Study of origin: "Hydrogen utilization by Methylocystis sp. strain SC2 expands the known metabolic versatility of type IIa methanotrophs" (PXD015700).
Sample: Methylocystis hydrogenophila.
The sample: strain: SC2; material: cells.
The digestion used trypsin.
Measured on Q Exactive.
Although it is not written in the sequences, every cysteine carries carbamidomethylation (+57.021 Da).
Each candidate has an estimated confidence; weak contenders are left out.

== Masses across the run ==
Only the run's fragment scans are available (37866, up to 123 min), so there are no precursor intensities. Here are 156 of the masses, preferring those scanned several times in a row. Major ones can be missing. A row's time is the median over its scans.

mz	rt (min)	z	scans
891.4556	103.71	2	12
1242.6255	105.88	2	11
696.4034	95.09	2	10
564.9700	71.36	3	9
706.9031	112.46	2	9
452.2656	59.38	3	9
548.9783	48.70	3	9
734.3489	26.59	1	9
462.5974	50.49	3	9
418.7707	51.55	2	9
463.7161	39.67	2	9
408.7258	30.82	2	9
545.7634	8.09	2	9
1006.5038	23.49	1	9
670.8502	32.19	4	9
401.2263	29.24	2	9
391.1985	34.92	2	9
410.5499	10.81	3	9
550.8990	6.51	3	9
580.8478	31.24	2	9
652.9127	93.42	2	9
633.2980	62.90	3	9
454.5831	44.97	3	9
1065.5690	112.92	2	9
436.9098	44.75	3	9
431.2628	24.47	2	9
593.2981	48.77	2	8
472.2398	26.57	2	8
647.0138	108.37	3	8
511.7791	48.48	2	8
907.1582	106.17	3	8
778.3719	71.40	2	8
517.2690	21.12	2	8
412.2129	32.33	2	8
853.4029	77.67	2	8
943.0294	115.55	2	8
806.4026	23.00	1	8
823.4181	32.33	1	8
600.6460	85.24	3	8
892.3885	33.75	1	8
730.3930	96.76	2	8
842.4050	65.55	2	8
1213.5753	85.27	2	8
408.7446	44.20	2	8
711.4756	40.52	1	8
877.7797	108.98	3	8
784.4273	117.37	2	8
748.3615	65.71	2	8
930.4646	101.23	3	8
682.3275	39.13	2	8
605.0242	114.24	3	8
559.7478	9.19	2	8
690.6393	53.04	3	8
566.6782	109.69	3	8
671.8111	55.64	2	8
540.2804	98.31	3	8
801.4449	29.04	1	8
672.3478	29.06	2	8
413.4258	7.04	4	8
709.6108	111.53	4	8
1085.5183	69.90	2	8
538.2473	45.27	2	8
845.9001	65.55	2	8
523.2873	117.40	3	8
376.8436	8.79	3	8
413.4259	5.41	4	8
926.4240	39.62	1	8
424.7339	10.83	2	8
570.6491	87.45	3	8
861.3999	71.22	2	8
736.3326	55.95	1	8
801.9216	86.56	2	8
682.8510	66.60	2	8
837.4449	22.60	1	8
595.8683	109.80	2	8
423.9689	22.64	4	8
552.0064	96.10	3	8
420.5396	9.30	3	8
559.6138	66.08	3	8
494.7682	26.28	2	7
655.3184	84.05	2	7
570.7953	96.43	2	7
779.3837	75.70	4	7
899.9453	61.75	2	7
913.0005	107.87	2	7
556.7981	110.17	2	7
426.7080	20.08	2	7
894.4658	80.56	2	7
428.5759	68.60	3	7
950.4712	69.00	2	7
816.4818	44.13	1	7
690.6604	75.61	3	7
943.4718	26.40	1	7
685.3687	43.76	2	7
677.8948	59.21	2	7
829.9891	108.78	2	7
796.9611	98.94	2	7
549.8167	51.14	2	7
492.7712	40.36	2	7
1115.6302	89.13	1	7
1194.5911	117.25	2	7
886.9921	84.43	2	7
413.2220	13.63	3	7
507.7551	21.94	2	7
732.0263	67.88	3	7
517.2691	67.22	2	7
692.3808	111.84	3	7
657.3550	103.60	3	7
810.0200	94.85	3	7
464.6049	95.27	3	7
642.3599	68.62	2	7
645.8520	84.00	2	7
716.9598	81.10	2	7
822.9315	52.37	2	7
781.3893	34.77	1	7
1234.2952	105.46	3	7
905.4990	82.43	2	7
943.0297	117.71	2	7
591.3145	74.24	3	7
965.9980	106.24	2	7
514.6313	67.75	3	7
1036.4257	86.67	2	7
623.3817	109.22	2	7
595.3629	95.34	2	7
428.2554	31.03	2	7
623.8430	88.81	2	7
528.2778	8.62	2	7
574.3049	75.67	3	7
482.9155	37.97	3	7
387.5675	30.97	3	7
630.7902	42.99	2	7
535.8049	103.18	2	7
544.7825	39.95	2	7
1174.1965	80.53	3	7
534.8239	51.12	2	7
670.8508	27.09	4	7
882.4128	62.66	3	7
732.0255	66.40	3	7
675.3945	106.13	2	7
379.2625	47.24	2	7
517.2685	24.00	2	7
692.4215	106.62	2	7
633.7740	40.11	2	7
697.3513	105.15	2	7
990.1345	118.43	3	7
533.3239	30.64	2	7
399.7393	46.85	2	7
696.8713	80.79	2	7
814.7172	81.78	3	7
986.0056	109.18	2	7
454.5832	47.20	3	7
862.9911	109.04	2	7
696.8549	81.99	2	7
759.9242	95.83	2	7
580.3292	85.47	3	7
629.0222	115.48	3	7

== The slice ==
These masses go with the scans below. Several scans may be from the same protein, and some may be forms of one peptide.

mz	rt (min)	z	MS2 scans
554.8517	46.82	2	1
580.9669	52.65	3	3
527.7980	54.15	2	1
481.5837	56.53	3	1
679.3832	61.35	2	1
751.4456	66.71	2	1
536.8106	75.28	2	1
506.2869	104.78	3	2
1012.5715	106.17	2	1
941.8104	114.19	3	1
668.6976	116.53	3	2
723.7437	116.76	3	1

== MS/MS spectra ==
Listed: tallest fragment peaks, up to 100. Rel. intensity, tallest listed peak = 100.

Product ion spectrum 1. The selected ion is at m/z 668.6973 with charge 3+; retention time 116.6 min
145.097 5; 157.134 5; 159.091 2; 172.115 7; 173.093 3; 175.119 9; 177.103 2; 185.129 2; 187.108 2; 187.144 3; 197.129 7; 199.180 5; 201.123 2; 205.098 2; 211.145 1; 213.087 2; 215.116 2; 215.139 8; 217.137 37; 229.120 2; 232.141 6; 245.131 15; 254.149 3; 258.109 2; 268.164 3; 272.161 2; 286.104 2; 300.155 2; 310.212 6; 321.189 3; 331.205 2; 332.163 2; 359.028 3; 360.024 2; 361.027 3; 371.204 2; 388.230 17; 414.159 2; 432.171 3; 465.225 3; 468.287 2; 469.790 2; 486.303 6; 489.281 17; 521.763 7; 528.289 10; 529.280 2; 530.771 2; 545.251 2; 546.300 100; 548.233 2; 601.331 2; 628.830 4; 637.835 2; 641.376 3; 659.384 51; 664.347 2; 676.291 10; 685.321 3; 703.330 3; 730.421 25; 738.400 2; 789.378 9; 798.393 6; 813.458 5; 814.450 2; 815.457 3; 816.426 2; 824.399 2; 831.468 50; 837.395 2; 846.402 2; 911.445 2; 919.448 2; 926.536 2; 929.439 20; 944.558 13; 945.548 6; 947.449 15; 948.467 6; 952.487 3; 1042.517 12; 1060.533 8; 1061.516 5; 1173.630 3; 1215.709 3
Peak identities:
546.300  y6
659.384  y7
831.468  y9
217.137  a2
730.421  y8
929.439  b9-H2O
388.230  y4
489.281  y5
245.131  b2
947.449  b9
944.558  y10
1042.517  b10-H2O
676.291  b6
528.289  y6-H2O
175.119  y1
789.378  b7
1060.533  b10
215.139  int TL
197.129  int TL-H2O
232.141  y2
145.097  int TA-CO
157.134  int AL-CO
813.458  y9-H2O
187.144  int TL-CO
254.149  int IGT-H2O
432.171  int SSEQ
1215.709  y13
173.093  int TA
321.189  y7-H2O 2+
1173.630  b11
641.376  y7-H2O
272.161  int IGT
201.123  int LS
846.402  b8
926.536  y10-H2O
331.205  y3
332.163  b3
548.233  b5
215.116  y2-NH3
258.109  int EQ
814.450  y9-NH3
371.204  y4-NH3
185.129  int AL
Peptide candidates:
  MLSSEQIGTLITALGTGVGR, near certain
From: a variant or close relative of DNA gyrase subunit B (gyrB, A0ABX6EFU8, Methylocystis rosea)

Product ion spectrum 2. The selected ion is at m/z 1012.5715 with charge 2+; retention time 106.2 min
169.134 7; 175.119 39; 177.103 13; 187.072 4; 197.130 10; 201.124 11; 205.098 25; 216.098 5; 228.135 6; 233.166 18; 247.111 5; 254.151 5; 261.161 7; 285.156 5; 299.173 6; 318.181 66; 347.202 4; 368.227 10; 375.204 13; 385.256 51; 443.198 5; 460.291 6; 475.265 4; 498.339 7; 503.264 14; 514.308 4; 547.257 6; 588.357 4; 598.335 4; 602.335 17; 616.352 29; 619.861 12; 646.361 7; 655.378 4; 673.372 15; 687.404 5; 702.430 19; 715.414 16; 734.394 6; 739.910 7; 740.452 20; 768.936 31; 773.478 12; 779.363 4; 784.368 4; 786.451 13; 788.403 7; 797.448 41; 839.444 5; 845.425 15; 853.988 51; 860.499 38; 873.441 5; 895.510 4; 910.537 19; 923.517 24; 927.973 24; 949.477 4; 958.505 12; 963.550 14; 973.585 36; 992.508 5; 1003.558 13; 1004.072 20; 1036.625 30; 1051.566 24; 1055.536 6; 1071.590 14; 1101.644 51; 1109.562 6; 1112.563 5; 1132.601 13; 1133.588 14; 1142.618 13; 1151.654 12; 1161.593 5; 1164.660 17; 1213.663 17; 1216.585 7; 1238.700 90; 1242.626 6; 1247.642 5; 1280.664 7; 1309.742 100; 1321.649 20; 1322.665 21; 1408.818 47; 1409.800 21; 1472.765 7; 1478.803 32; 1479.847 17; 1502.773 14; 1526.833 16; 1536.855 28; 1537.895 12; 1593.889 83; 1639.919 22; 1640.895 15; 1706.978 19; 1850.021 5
Peak identities:
1309.742  y12
1238.700  y11
1593.889  y16
318.181  b3
385.256  y3
1101.644  y10
853.988  y17 2+
1408.818  y13
797.448  y16 2+
175.119  y1
860.499  y8
973.585  y9
768.936  y15 2+
616.352  b7
1536.855  y15
205.098  b2
923.517  b10
1051.566  b11
1639.919  b17
1004.072  prec-NH3 2+
702.430  y6
910.537  y18 2+
1706.978  y17
233.166  int FI-CO
1164.660  b12
1479.847  y14
715.414  b8
1526.833  b16
177.103  a2
1003.558  prec-H2O 2+
786.451  b9
619.861  y11 2+
773.478  y7
201.124  int LS
368.227  y3-NH3
646.361  y12-H2O 2+
498.339  y4
261.161  int FI
228.135  int LGG
299.173  int LGGA
1850.021  b19
285.156  int GGAV
216.098  int SAG
655.378  y12 2+
598.335  b7-H2O
Peptide candidates:
  GFILGGAVAHQLSAGFIPIR, near certain
From: Adenine phosphoribosyltransferase (apt, A0A3G8M7W8, Methylocystis rosea)

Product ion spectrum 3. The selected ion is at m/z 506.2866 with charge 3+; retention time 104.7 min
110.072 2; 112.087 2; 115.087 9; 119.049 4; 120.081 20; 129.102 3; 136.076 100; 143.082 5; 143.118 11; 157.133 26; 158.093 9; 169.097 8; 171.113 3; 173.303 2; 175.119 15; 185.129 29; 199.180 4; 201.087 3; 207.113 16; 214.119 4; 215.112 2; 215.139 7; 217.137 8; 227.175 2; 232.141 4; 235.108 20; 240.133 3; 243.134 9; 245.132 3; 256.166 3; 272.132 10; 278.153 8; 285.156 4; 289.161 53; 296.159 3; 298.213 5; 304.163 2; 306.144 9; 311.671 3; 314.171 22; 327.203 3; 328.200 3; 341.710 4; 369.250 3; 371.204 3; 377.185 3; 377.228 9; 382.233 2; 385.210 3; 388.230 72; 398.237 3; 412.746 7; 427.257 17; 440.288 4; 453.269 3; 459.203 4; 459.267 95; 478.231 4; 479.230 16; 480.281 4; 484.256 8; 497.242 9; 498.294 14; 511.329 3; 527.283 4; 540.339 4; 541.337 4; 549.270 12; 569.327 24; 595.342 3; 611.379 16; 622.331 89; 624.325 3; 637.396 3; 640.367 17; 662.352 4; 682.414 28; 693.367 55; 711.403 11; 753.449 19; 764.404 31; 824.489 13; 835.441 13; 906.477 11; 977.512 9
Peak identities:
136.076  Y immonium
459.267  y5
622.331  y6
388.230  y4
693.367  y7
289.161  y3
764.404  y8
185.129  b2
682.414  b7
157.133  a2
314.171  b3
235.108  int AY
753.449  b8
427.257  b4
207.113  int AY-CO
611.379  b6
175.119  y1
824.489  b9
835.441  y9
906.477  y10
143.118  int AV-CO
272.132  y3-NH3
158.093  y1-NH3
115.087  int AA-CO
977.512  y11
306.144  int AAY
243.134  int EL
215.139  int EL-CO
143.082  int AA
298.213  int LLA
214.119  int AAA
285.156  int AAAA
540.339  b5
232.141  y2
199.180  int LL-CO
371.204  y4-NH3
201.087  int AE
327.203  int LAAA
171.113  int AV
256.166  int LAA
369.250  int LLAA
296.159  b3-H2O
311.671  y6 2+
377.185  int AAAY
112.087  R-NH3 immonium
227.175  int LL
215.112  y2-NH3
Peptide candidates:
  LAELLAAAAAYAVGGR, near certain
From: VWA domain-containing protein (EHO51_06985, A0A3G8M6R1, Methylocystis rosea)
Apparently also in the isolation window: MIAPALEEIAAEMK/3 at m/z 506.26, with b2 245.132, y2 278.153, y4 478.231, b5 484.256, y5 549.270, y6 662.352

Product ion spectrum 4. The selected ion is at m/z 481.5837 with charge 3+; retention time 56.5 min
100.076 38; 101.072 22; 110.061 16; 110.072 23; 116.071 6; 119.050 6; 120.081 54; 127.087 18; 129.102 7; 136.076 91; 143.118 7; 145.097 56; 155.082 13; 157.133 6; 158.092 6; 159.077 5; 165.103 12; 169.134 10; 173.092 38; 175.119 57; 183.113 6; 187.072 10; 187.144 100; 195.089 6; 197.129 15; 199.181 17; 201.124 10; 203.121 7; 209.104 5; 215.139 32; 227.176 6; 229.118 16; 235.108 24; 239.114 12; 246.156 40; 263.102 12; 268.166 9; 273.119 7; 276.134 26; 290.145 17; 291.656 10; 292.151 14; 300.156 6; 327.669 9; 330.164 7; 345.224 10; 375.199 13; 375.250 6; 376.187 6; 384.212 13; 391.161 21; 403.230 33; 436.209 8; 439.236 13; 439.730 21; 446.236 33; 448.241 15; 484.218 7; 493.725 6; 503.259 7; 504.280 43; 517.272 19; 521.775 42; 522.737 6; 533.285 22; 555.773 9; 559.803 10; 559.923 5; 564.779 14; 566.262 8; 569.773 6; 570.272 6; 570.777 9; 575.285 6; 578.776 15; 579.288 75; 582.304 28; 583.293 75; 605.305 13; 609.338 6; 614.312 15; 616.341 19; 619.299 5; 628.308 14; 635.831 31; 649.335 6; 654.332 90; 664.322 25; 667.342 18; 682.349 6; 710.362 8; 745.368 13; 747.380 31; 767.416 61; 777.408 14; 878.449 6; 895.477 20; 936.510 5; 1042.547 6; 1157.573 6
Peak identities:
187.144  int TL-CO
654.332  y6
579.288  y10 2+
583.293  y5
767.416  y7
175.119  y1
145.097  a2
120.081  F immonium
521.775  y9 2+
246.156  y2
173.092  b2
446.236  y4
215.139  int TL
635.831  y11 2+
276.134  int FQ
235.108  int DF-CO
110.072  H immonium
101.072  Q immonium
391.161  int DFQ
439.730  y8-NH3 2+
895.477  y8
229.118  int LD
448.241  y8 2+
197.129  int TL-H2O
292.151  y5 2+
384.212  y7 2+
375.199  y3
439.236  y8-H2O 2+
155.082  b2-H2O
263.102  int DF
201.124  int LD-CO
327.669  y6 2+
570.777  y10-NH3 2+
268.166  b3-H2O
330.164  int TLD
158.092  y1-NH3
1157.573  y10
878.449  y8-NH3
1042.547  y9
376.187  int LDF
209.104  int AH
Peptide candidates:
  ATLDFQLAHAEAR, near certain
From: Ethanolamine ammonia-lyase small subunit (eutC, A0ABX6EFD0, Methylocystis rosea)

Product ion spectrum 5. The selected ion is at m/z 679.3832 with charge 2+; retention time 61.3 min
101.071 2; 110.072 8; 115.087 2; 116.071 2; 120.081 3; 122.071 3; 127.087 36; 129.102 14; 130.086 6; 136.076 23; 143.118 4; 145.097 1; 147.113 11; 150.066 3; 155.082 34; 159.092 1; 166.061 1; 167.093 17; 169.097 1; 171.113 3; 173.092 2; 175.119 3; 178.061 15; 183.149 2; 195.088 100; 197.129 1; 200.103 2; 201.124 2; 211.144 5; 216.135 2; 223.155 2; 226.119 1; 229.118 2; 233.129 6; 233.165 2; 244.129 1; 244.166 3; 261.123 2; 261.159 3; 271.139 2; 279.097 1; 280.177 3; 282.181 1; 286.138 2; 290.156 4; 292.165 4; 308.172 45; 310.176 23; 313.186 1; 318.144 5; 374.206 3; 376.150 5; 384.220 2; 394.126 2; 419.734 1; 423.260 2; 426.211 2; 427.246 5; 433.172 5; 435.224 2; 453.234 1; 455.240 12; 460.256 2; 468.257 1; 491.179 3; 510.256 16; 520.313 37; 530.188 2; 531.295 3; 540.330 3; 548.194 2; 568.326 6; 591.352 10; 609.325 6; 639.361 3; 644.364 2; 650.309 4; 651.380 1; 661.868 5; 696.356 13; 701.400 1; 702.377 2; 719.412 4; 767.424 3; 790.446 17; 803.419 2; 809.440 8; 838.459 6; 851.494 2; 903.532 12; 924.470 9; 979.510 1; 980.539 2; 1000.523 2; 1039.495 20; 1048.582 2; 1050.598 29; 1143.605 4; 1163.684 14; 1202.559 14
Peak identities:
195.088  b2
308.172  b3
520.313  y4
1050.598  y9
136.076  Y immonium
310.176  y2
167.093  a2
790.446  y7
129.102  y1-H2O
1163.684  y10
455.240  b4
903.532  y8
147.113  y1
591.352  y5
110.072  H immonium
838.459  b8
130.086  y1-NH3
568.326  b5
211.144  int PL
427.246  a4
719.412  y6
292.165  y2-H2O
120.081  F immonium
280.177  a3
639.361  b6
540.330  a5
261.159  int IF
374.206  int PLY
767.424  b7
460.256  int FIAQ
183.149  int PL-CO
702.377  y6-NH3
233.165  int IF-CO
271.139  int AQA
423.260  y3
101.071  Q immonium
200.103  int AQ
282.181  int APL
468.257  b9 2+
419.734  b8 2+
169.097  int AP
313.186  int IAQ
Peptide candidates:
  GHIFIAQAPLYK, near certain
From: DNA gyrase subunit B (gyrB, A0ABX6EFU8, Methylocystis rosea)

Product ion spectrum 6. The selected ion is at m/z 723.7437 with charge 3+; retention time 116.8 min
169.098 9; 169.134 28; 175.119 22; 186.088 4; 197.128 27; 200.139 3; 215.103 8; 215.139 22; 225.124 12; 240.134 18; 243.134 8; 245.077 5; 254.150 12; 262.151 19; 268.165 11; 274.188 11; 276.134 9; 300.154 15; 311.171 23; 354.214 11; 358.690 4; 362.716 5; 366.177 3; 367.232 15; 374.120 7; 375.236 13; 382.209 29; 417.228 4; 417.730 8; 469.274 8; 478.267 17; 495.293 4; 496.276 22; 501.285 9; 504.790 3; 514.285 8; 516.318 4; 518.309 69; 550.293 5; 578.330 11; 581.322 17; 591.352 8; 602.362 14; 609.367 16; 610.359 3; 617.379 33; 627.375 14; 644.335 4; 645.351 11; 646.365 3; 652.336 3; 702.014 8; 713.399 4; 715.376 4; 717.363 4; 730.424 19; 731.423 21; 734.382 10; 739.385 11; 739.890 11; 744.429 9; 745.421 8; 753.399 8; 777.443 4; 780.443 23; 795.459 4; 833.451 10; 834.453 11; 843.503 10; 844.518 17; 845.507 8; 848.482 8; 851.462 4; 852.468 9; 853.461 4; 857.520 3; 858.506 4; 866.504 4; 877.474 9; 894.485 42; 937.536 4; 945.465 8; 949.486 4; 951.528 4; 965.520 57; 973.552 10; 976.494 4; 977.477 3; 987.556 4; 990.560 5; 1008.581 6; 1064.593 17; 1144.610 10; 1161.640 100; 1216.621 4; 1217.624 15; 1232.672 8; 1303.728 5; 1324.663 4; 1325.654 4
Peak identities: none made
Peptide candidates: no confident match

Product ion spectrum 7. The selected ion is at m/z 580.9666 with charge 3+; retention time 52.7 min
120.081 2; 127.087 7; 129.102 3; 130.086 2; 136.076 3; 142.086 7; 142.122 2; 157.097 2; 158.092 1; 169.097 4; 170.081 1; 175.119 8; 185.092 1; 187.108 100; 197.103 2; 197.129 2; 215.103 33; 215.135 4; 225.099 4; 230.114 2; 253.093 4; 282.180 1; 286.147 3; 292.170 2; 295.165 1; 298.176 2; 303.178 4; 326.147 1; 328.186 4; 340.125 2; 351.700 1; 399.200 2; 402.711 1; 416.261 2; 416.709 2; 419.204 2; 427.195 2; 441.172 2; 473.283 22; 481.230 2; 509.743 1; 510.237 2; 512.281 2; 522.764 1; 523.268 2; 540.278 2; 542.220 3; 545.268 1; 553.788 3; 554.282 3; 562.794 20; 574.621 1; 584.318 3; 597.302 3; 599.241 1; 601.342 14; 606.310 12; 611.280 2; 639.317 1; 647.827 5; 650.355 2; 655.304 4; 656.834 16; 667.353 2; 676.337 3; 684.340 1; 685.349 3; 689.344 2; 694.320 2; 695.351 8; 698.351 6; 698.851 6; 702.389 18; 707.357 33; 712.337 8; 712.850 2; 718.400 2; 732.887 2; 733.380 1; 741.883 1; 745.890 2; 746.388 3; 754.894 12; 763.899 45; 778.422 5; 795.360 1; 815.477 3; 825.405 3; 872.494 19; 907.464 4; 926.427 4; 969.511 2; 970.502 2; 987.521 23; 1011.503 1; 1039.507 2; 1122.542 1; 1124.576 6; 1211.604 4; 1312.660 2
Peak identities:
695.351  b5
175.119  y1
778.422  y7
907.464  y8
136.076  Y immonium
416.709  b6 2+
667.353  a5
481.230  b7 2+
419.204  b3
523.268  y9 2+ isotope
120.081  F immonium
650.355  y5
522.764  y9 2+
574.621  prec-NH3 3+
158.092  y1-NH3
509.743  b8 2+
Peptide candidates:
  RFDYIHEGAQIYAR via the M+2 peak, likely
From: Precorrin-8X methylmutase (F7D13_03740, A0ABX6EEZ2, Methylocystis rosea), if the peptide is right

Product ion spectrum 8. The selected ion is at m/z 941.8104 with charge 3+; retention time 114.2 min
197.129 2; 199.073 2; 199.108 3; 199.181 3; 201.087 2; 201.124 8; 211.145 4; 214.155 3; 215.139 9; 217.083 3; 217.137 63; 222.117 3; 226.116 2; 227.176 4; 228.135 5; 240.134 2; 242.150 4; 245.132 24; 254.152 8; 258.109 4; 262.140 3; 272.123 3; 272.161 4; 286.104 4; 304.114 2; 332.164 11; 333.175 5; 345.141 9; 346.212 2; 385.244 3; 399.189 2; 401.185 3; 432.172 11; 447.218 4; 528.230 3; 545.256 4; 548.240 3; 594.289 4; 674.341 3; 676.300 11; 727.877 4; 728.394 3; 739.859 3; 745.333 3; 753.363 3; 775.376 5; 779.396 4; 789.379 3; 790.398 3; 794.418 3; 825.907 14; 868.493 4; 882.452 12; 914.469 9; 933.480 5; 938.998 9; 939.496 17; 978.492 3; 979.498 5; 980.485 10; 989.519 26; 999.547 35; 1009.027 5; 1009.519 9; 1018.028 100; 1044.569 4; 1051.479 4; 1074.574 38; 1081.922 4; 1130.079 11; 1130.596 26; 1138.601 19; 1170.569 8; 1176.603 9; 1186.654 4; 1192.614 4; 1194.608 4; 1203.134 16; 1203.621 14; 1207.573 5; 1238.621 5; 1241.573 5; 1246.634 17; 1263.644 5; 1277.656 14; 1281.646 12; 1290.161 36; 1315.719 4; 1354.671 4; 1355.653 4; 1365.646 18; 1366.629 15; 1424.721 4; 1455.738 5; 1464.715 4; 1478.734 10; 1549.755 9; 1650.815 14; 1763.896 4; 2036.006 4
Against scan 1, this peptide measures about 819.34 Da heavier. The peaks in common include scan 1's b2, b3, b5, b6 and b7. Moved by the same mass: scan 1's y2 to 1051.479 (y9 here), y4 to 1207.573 (y11 here), y6 to 1365.646 (y13 here), y7 to 1478.734 (y14 here), y8 to 1549.755 (y15 here).
Peak identities:
1018.028  y20 2+
217.137  a2
1074.574  y21 2+
1290.161  y25 2+
989.519  y19 2+
245.132  b2
1138.601  y22 2+
1365.646  y13
939.496  y18 2+ isotope
1246.634  y24 2+
1203.134  y23 2+
825.907  y16 2+
1650.815  y16
1281.646  b25 2+
882.452  y17 2+
676.300  b6
1130.079  y22-NH3 2+
432.172  int SSEQ
332.164  b3
1478.734  y14
938.998  y18 2+
215.139  int TL
345.141  int SEQ
1009.519  y20-NH3 2+
1549.755  y15
201.124  int LS
254.152  int IGT-H2O
1207.573  y11
1009.027  y20-H2O 2+
775.376  y15 2+
333.175  y3
272.161  int IGT
447.218  y4
1763.896  y17
594.289  y5
1051.479  y9
286.104  int SSE-H2O
258.109  int EQ
1194.608  y23-NH3 2+
242.150  int QI
227.176  int LI
401.185  b4-H2O
789.379  b7
217.083  int SE
199.181  int LI-CO
262.140  y2
385.244  int IGTL
548.240  b5
214.155  int QI-CO
739.859  y14 2+
197.129  int TL-H2O
199.073  int SE-H2O
304.114  int SSE
Peptide candidates:
  MLSSEQIGTLITALGTGVGRDEFNADK, near certain
From: a variant or close relative of DNA gyrase subunit B (gyrB, A0ABX6EFU8, Methylocystis rosea)

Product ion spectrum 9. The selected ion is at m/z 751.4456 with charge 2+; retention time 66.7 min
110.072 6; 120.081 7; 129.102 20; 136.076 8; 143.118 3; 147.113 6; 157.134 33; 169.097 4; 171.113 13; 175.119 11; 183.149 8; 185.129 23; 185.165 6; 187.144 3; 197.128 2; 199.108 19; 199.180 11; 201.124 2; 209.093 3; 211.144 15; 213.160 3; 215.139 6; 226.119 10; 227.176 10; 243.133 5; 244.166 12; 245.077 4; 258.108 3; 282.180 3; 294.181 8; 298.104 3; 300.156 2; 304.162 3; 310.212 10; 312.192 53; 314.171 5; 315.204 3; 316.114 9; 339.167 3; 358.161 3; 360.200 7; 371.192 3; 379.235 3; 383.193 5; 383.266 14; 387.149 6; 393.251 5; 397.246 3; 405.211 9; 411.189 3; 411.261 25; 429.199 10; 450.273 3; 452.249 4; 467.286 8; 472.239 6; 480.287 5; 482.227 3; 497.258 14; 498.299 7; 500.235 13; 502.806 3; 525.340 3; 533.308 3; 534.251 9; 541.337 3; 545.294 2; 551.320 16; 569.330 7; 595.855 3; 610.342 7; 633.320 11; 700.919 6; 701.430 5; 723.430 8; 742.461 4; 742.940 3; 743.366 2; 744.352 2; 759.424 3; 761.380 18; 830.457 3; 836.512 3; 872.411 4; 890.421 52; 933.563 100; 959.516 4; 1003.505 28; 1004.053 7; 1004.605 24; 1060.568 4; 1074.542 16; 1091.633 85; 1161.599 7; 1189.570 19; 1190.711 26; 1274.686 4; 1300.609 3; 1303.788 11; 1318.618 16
Peak identities:
933.563  y8
1091.633  y10
312.192  b3
1190.711  y11
411.261  b4
1004.605  y9
199.108  b2
551.320  b6-H2O
211.144  int PL
497.258  y4
383.266  a4
171.113  a2
1303.788  y12
175.119  y1
199.180  int IL-CO
227.176  int IL
310.212  int PLV
183.149  int PL-CO
294.181  b3-H2O
467.286  y8 2+
723.430  y6
610.342  y5
569.330  b6
360.200  y3
185.165  int LV-CO
110.072  H immonium
700.919  y13 2+
480.287  b5-H2O
393.251  b4-H2O
169.097  int AP
595.855  y11 2+
836.512  y7
742.940  prec-NH3 2+
541.337  a6
397.246  int PLVS
213.160  int LV
502.806  y9 2+
282.180  int API
Peptide candidates:
  TPLVSAPILIHGQR, near certain
From: DNA gyrase subunit B (gyrB, A0ABX6EFU8, Methylocystis rosea)

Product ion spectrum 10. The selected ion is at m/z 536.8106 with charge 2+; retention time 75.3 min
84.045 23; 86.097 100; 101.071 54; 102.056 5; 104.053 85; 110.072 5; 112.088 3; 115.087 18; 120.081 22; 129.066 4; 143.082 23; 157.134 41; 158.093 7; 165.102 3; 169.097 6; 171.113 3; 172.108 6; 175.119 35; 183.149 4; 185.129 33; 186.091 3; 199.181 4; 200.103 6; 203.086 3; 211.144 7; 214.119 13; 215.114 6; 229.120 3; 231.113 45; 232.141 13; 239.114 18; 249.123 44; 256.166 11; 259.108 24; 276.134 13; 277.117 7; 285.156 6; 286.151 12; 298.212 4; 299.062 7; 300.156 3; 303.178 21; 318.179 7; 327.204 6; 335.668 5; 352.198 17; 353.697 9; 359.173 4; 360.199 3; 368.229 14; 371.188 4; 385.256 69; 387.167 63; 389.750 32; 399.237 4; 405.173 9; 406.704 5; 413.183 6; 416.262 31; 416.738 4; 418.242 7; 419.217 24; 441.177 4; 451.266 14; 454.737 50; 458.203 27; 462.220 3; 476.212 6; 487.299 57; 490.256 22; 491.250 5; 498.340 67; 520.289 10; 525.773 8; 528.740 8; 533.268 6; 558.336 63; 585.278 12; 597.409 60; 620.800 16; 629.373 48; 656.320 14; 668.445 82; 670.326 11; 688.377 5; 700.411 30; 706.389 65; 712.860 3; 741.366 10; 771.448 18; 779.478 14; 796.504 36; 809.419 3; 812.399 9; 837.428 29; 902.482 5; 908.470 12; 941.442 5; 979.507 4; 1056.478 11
Peak identities:
86.097  L/I immonium
668.445  y6
385.256  y3
498.340  y4
387.167  b3-H2O
597.409  y5
101.071  Q immonium
249.123  a2
796.504  y7
175.119  y1
458.203  b4-H2O
259.108  b2-H2O
84.045  E-H2O immonium
120.081  F immonium
779.478  y7-NH3
368.229  y3-NH3
405.173  b3
158.093  y1-NH3
277.117  b2
476.212  b4
102.056  a1
112.088  R-NH3 immonium
Peptide candidates:
  EFQAVLPLR, near certain
From: DNA gyrase subunit B (gyrB, A0ABX6EFU8, Methylocystis rosea)
Apparently also in the isolation window: THLVSPAMAAAAAIAGR/3 at m/z 536.63, with y2 232.141, b2 239.114, y3 303.178, b3 352.198, y4 416.262, b4 451.266, y5 487.299, y6 558.336, y7 629.373, y8 700.411, b7 706.389, y9 771.448, b8 837.428, y10 902.482, b9 908.470, b10 979.507

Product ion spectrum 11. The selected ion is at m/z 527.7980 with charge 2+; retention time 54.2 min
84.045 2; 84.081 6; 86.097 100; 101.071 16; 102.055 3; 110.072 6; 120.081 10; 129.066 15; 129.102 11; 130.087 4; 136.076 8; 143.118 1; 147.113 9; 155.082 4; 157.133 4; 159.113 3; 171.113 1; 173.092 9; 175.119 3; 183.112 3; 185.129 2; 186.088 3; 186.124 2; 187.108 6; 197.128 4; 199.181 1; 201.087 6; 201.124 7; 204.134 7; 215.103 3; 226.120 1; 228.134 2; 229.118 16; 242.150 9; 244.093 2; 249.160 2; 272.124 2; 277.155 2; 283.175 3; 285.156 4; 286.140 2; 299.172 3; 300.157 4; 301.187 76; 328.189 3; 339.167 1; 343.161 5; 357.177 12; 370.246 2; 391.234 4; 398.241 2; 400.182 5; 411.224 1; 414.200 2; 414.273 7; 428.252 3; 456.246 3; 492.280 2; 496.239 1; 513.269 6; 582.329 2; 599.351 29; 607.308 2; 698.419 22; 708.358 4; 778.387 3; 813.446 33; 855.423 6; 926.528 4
Peak identities:
86.097  L/I immonium
301.187  y3
813.446  y8
599.351  y6
698.419  y7
101.071  a2
229.118  int LD
129.066  b2
357.177  b4
129.102  y1-H2O
147.113  y1
242.150  b3
201.124  int LD-CO
414.273  y4
204.134  y2
84.081  K-NH3 immonium
187.108  y2-NH3
400.182  int DVAN
155.082  int PG
130.087  y1-NH3
285.156  int VAN
926.528  y9
300.157  int ALD
157.133  int AL-CO
283.175  y3-H2O
215.103  int DV
428.252  a5
456.246  b5
299.172  int ANL
328.189  int LDV
186.088  int AN
185.129  int AL
228.134  int NL
582.329  y6-NH3
186.124  y2-H2O
398.241  int VANL
286.140  int DVA
143.118  int VA-CO
339.167  b4-H2O
171.113  int VA
Peptide candidates:
  GALDVANLPGK, near certain
From: DNA gyrase subunit B (gyrB, A0ABX6EFU8, Methylocystis rosea)
Apparently also in the isolation window: AEFTDTPFK/2 at m/z 528.26, with b2 201.087, y3 391.234, y4 492.280, y5 607.308, y6 708.358, y7 855.423

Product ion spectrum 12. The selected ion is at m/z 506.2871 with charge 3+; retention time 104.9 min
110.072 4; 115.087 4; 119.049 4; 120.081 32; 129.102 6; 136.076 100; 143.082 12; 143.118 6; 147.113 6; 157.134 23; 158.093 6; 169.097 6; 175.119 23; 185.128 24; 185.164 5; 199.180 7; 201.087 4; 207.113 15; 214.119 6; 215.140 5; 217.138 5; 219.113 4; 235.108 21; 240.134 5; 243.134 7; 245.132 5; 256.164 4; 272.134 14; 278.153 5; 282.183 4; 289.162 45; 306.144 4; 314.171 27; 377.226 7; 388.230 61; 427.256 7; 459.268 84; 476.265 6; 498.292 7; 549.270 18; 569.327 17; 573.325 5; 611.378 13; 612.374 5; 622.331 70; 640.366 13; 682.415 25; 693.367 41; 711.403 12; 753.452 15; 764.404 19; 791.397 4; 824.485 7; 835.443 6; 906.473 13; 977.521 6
Same precursor as scan 3 and at about the same time. Recurring here: that scan's y4, y5, y6, y7, y8, y9, y10 and y11.
Peak identities:
136.076  Y immonium
459.268  y5
622.331  y6
388.230  y4
289.162  y3
693.367  y7
314.171  b3
682.415  b7
185.128  b2
175.119  y1
157.134  a2
235.108  int AY
764.404  y8
753.452  b8
207.113  int AY-CO
272.134  y3-NH3
611.378  b6
906.473  y10
143.082  int AA
824.485  b9
243.134  int EL
427.256  b4
158.093  y1-NH3
835.443  y9
977.521  y11
214.119  int AAA
215.140  int EL-CO
115.087  int AA-CO
306.144  int AAY
256.164  int LAA
201.087  int AE
Peptide candidates:
  LAELLAAAAAYAVGGR, near certain
From: VWA domain-containing protein (EHO51_06985, A0A3G8M6R1, Methylocystis rosea)

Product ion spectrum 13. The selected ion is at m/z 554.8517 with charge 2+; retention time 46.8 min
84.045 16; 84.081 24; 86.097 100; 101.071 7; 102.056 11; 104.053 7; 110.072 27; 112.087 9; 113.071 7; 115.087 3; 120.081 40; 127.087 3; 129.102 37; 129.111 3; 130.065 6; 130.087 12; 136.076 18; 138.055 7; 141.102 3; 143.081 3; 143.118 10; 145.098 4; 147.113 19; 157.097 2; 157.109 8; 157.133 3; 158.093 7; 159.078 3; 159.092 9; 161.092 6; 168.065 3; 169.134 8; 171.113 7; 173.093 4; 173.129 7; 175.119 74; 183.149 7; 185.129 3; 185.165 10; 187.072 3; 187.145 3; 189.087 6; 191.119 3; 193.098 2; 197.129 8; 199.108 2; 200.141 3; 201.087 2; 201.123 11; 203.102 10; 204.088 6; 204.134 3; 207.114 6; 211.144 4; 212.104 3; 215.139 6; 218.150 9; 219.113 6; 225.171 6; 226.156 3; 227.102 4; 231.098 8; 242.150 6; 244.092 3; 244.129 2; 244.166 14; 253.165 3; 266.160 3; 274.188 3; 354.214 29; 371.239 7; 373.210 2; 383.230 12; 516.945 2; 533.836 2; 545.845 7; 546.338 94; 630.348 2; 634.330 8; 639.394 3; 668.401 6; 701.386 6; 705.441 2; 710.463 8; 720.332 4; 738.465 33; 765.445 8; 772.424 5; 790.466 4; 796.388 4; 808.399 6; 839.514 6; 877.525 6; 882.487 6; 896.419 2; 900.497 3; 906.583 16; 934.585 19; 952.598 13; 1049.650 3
Peak identities:
86.097  L/I immonium
546.338  prec-NH3 2+
175.119  y1
738.465  b7
354.214  y3-NH3
934.585  b9
84.045  Q-NH3 immonium
952.598  y9
112.087  R-NH3 immonium
157.109  y1-H2O
101.071  Q immonium
371.239  y3
545.845  prec-H2O 2+
158.093  y1-NH3
242.150  int ALG
839.514  y8
639.394  b6
253.165  b2-NH3
274.188  y2
129.111  a1
Peptide candidates:
  RLQALGVPVR, near certain
From: Adenine phosphoribosyltransferase (apt, A0A3G8M7W8, Methylocystis rosea)

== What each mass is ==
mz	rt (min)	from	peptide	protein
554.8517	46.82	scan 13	RLQALGVPVR	apt
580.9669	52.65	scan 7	RFDYIHEGAQIYAR via the M+2 peak (uncertain)	Precorrin-8X methylmutase (A0ABX6EEZ2), if the peptide is right
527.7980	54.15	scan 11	GALDVANLPGK	gyrB
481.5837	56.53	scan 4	ATLDFQLAHAEAR	eutC
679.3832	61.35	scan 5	GHIFIAQAPLYK	gyrB
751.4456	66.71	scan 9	TPLVSAPILIHGQR	gyrB
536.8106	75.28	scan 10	EFQAVLPLR	gyrB
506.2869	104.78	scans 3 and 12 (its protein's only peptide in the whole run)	LAELLAAAAAYAVGGR	VWA domain-containing protein (A0A3G8M6R1) (rests on one peptide)
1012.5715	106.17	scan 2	GFILGGAVAHQLSAGFIPIR	apt
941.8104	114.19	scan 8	MLSSEQIGTLITALGTGVGRDEFNADK	a variant or close relative of gyrB
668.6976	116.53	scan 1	MLSSEQIGTLITALGTGVGR	a variant or close relative of gyrB
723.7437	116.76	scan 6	unlabelled	-

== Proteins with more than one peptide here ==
- Scans 1, 5, 8, 9, 10 and 11: 6 peptides of DNA gyrase subunit B (gyrB, A0ABX6EFU8, Methylocystis rosea) or of its close relatives.
- Scans 2 and 13: 2 peptides of Adenine phosphoribosyltransferase (apt, A0A3G8M7W8, Methylocystis rosea). These scans cover residues 59-78 and 158-167 of its 175 residues.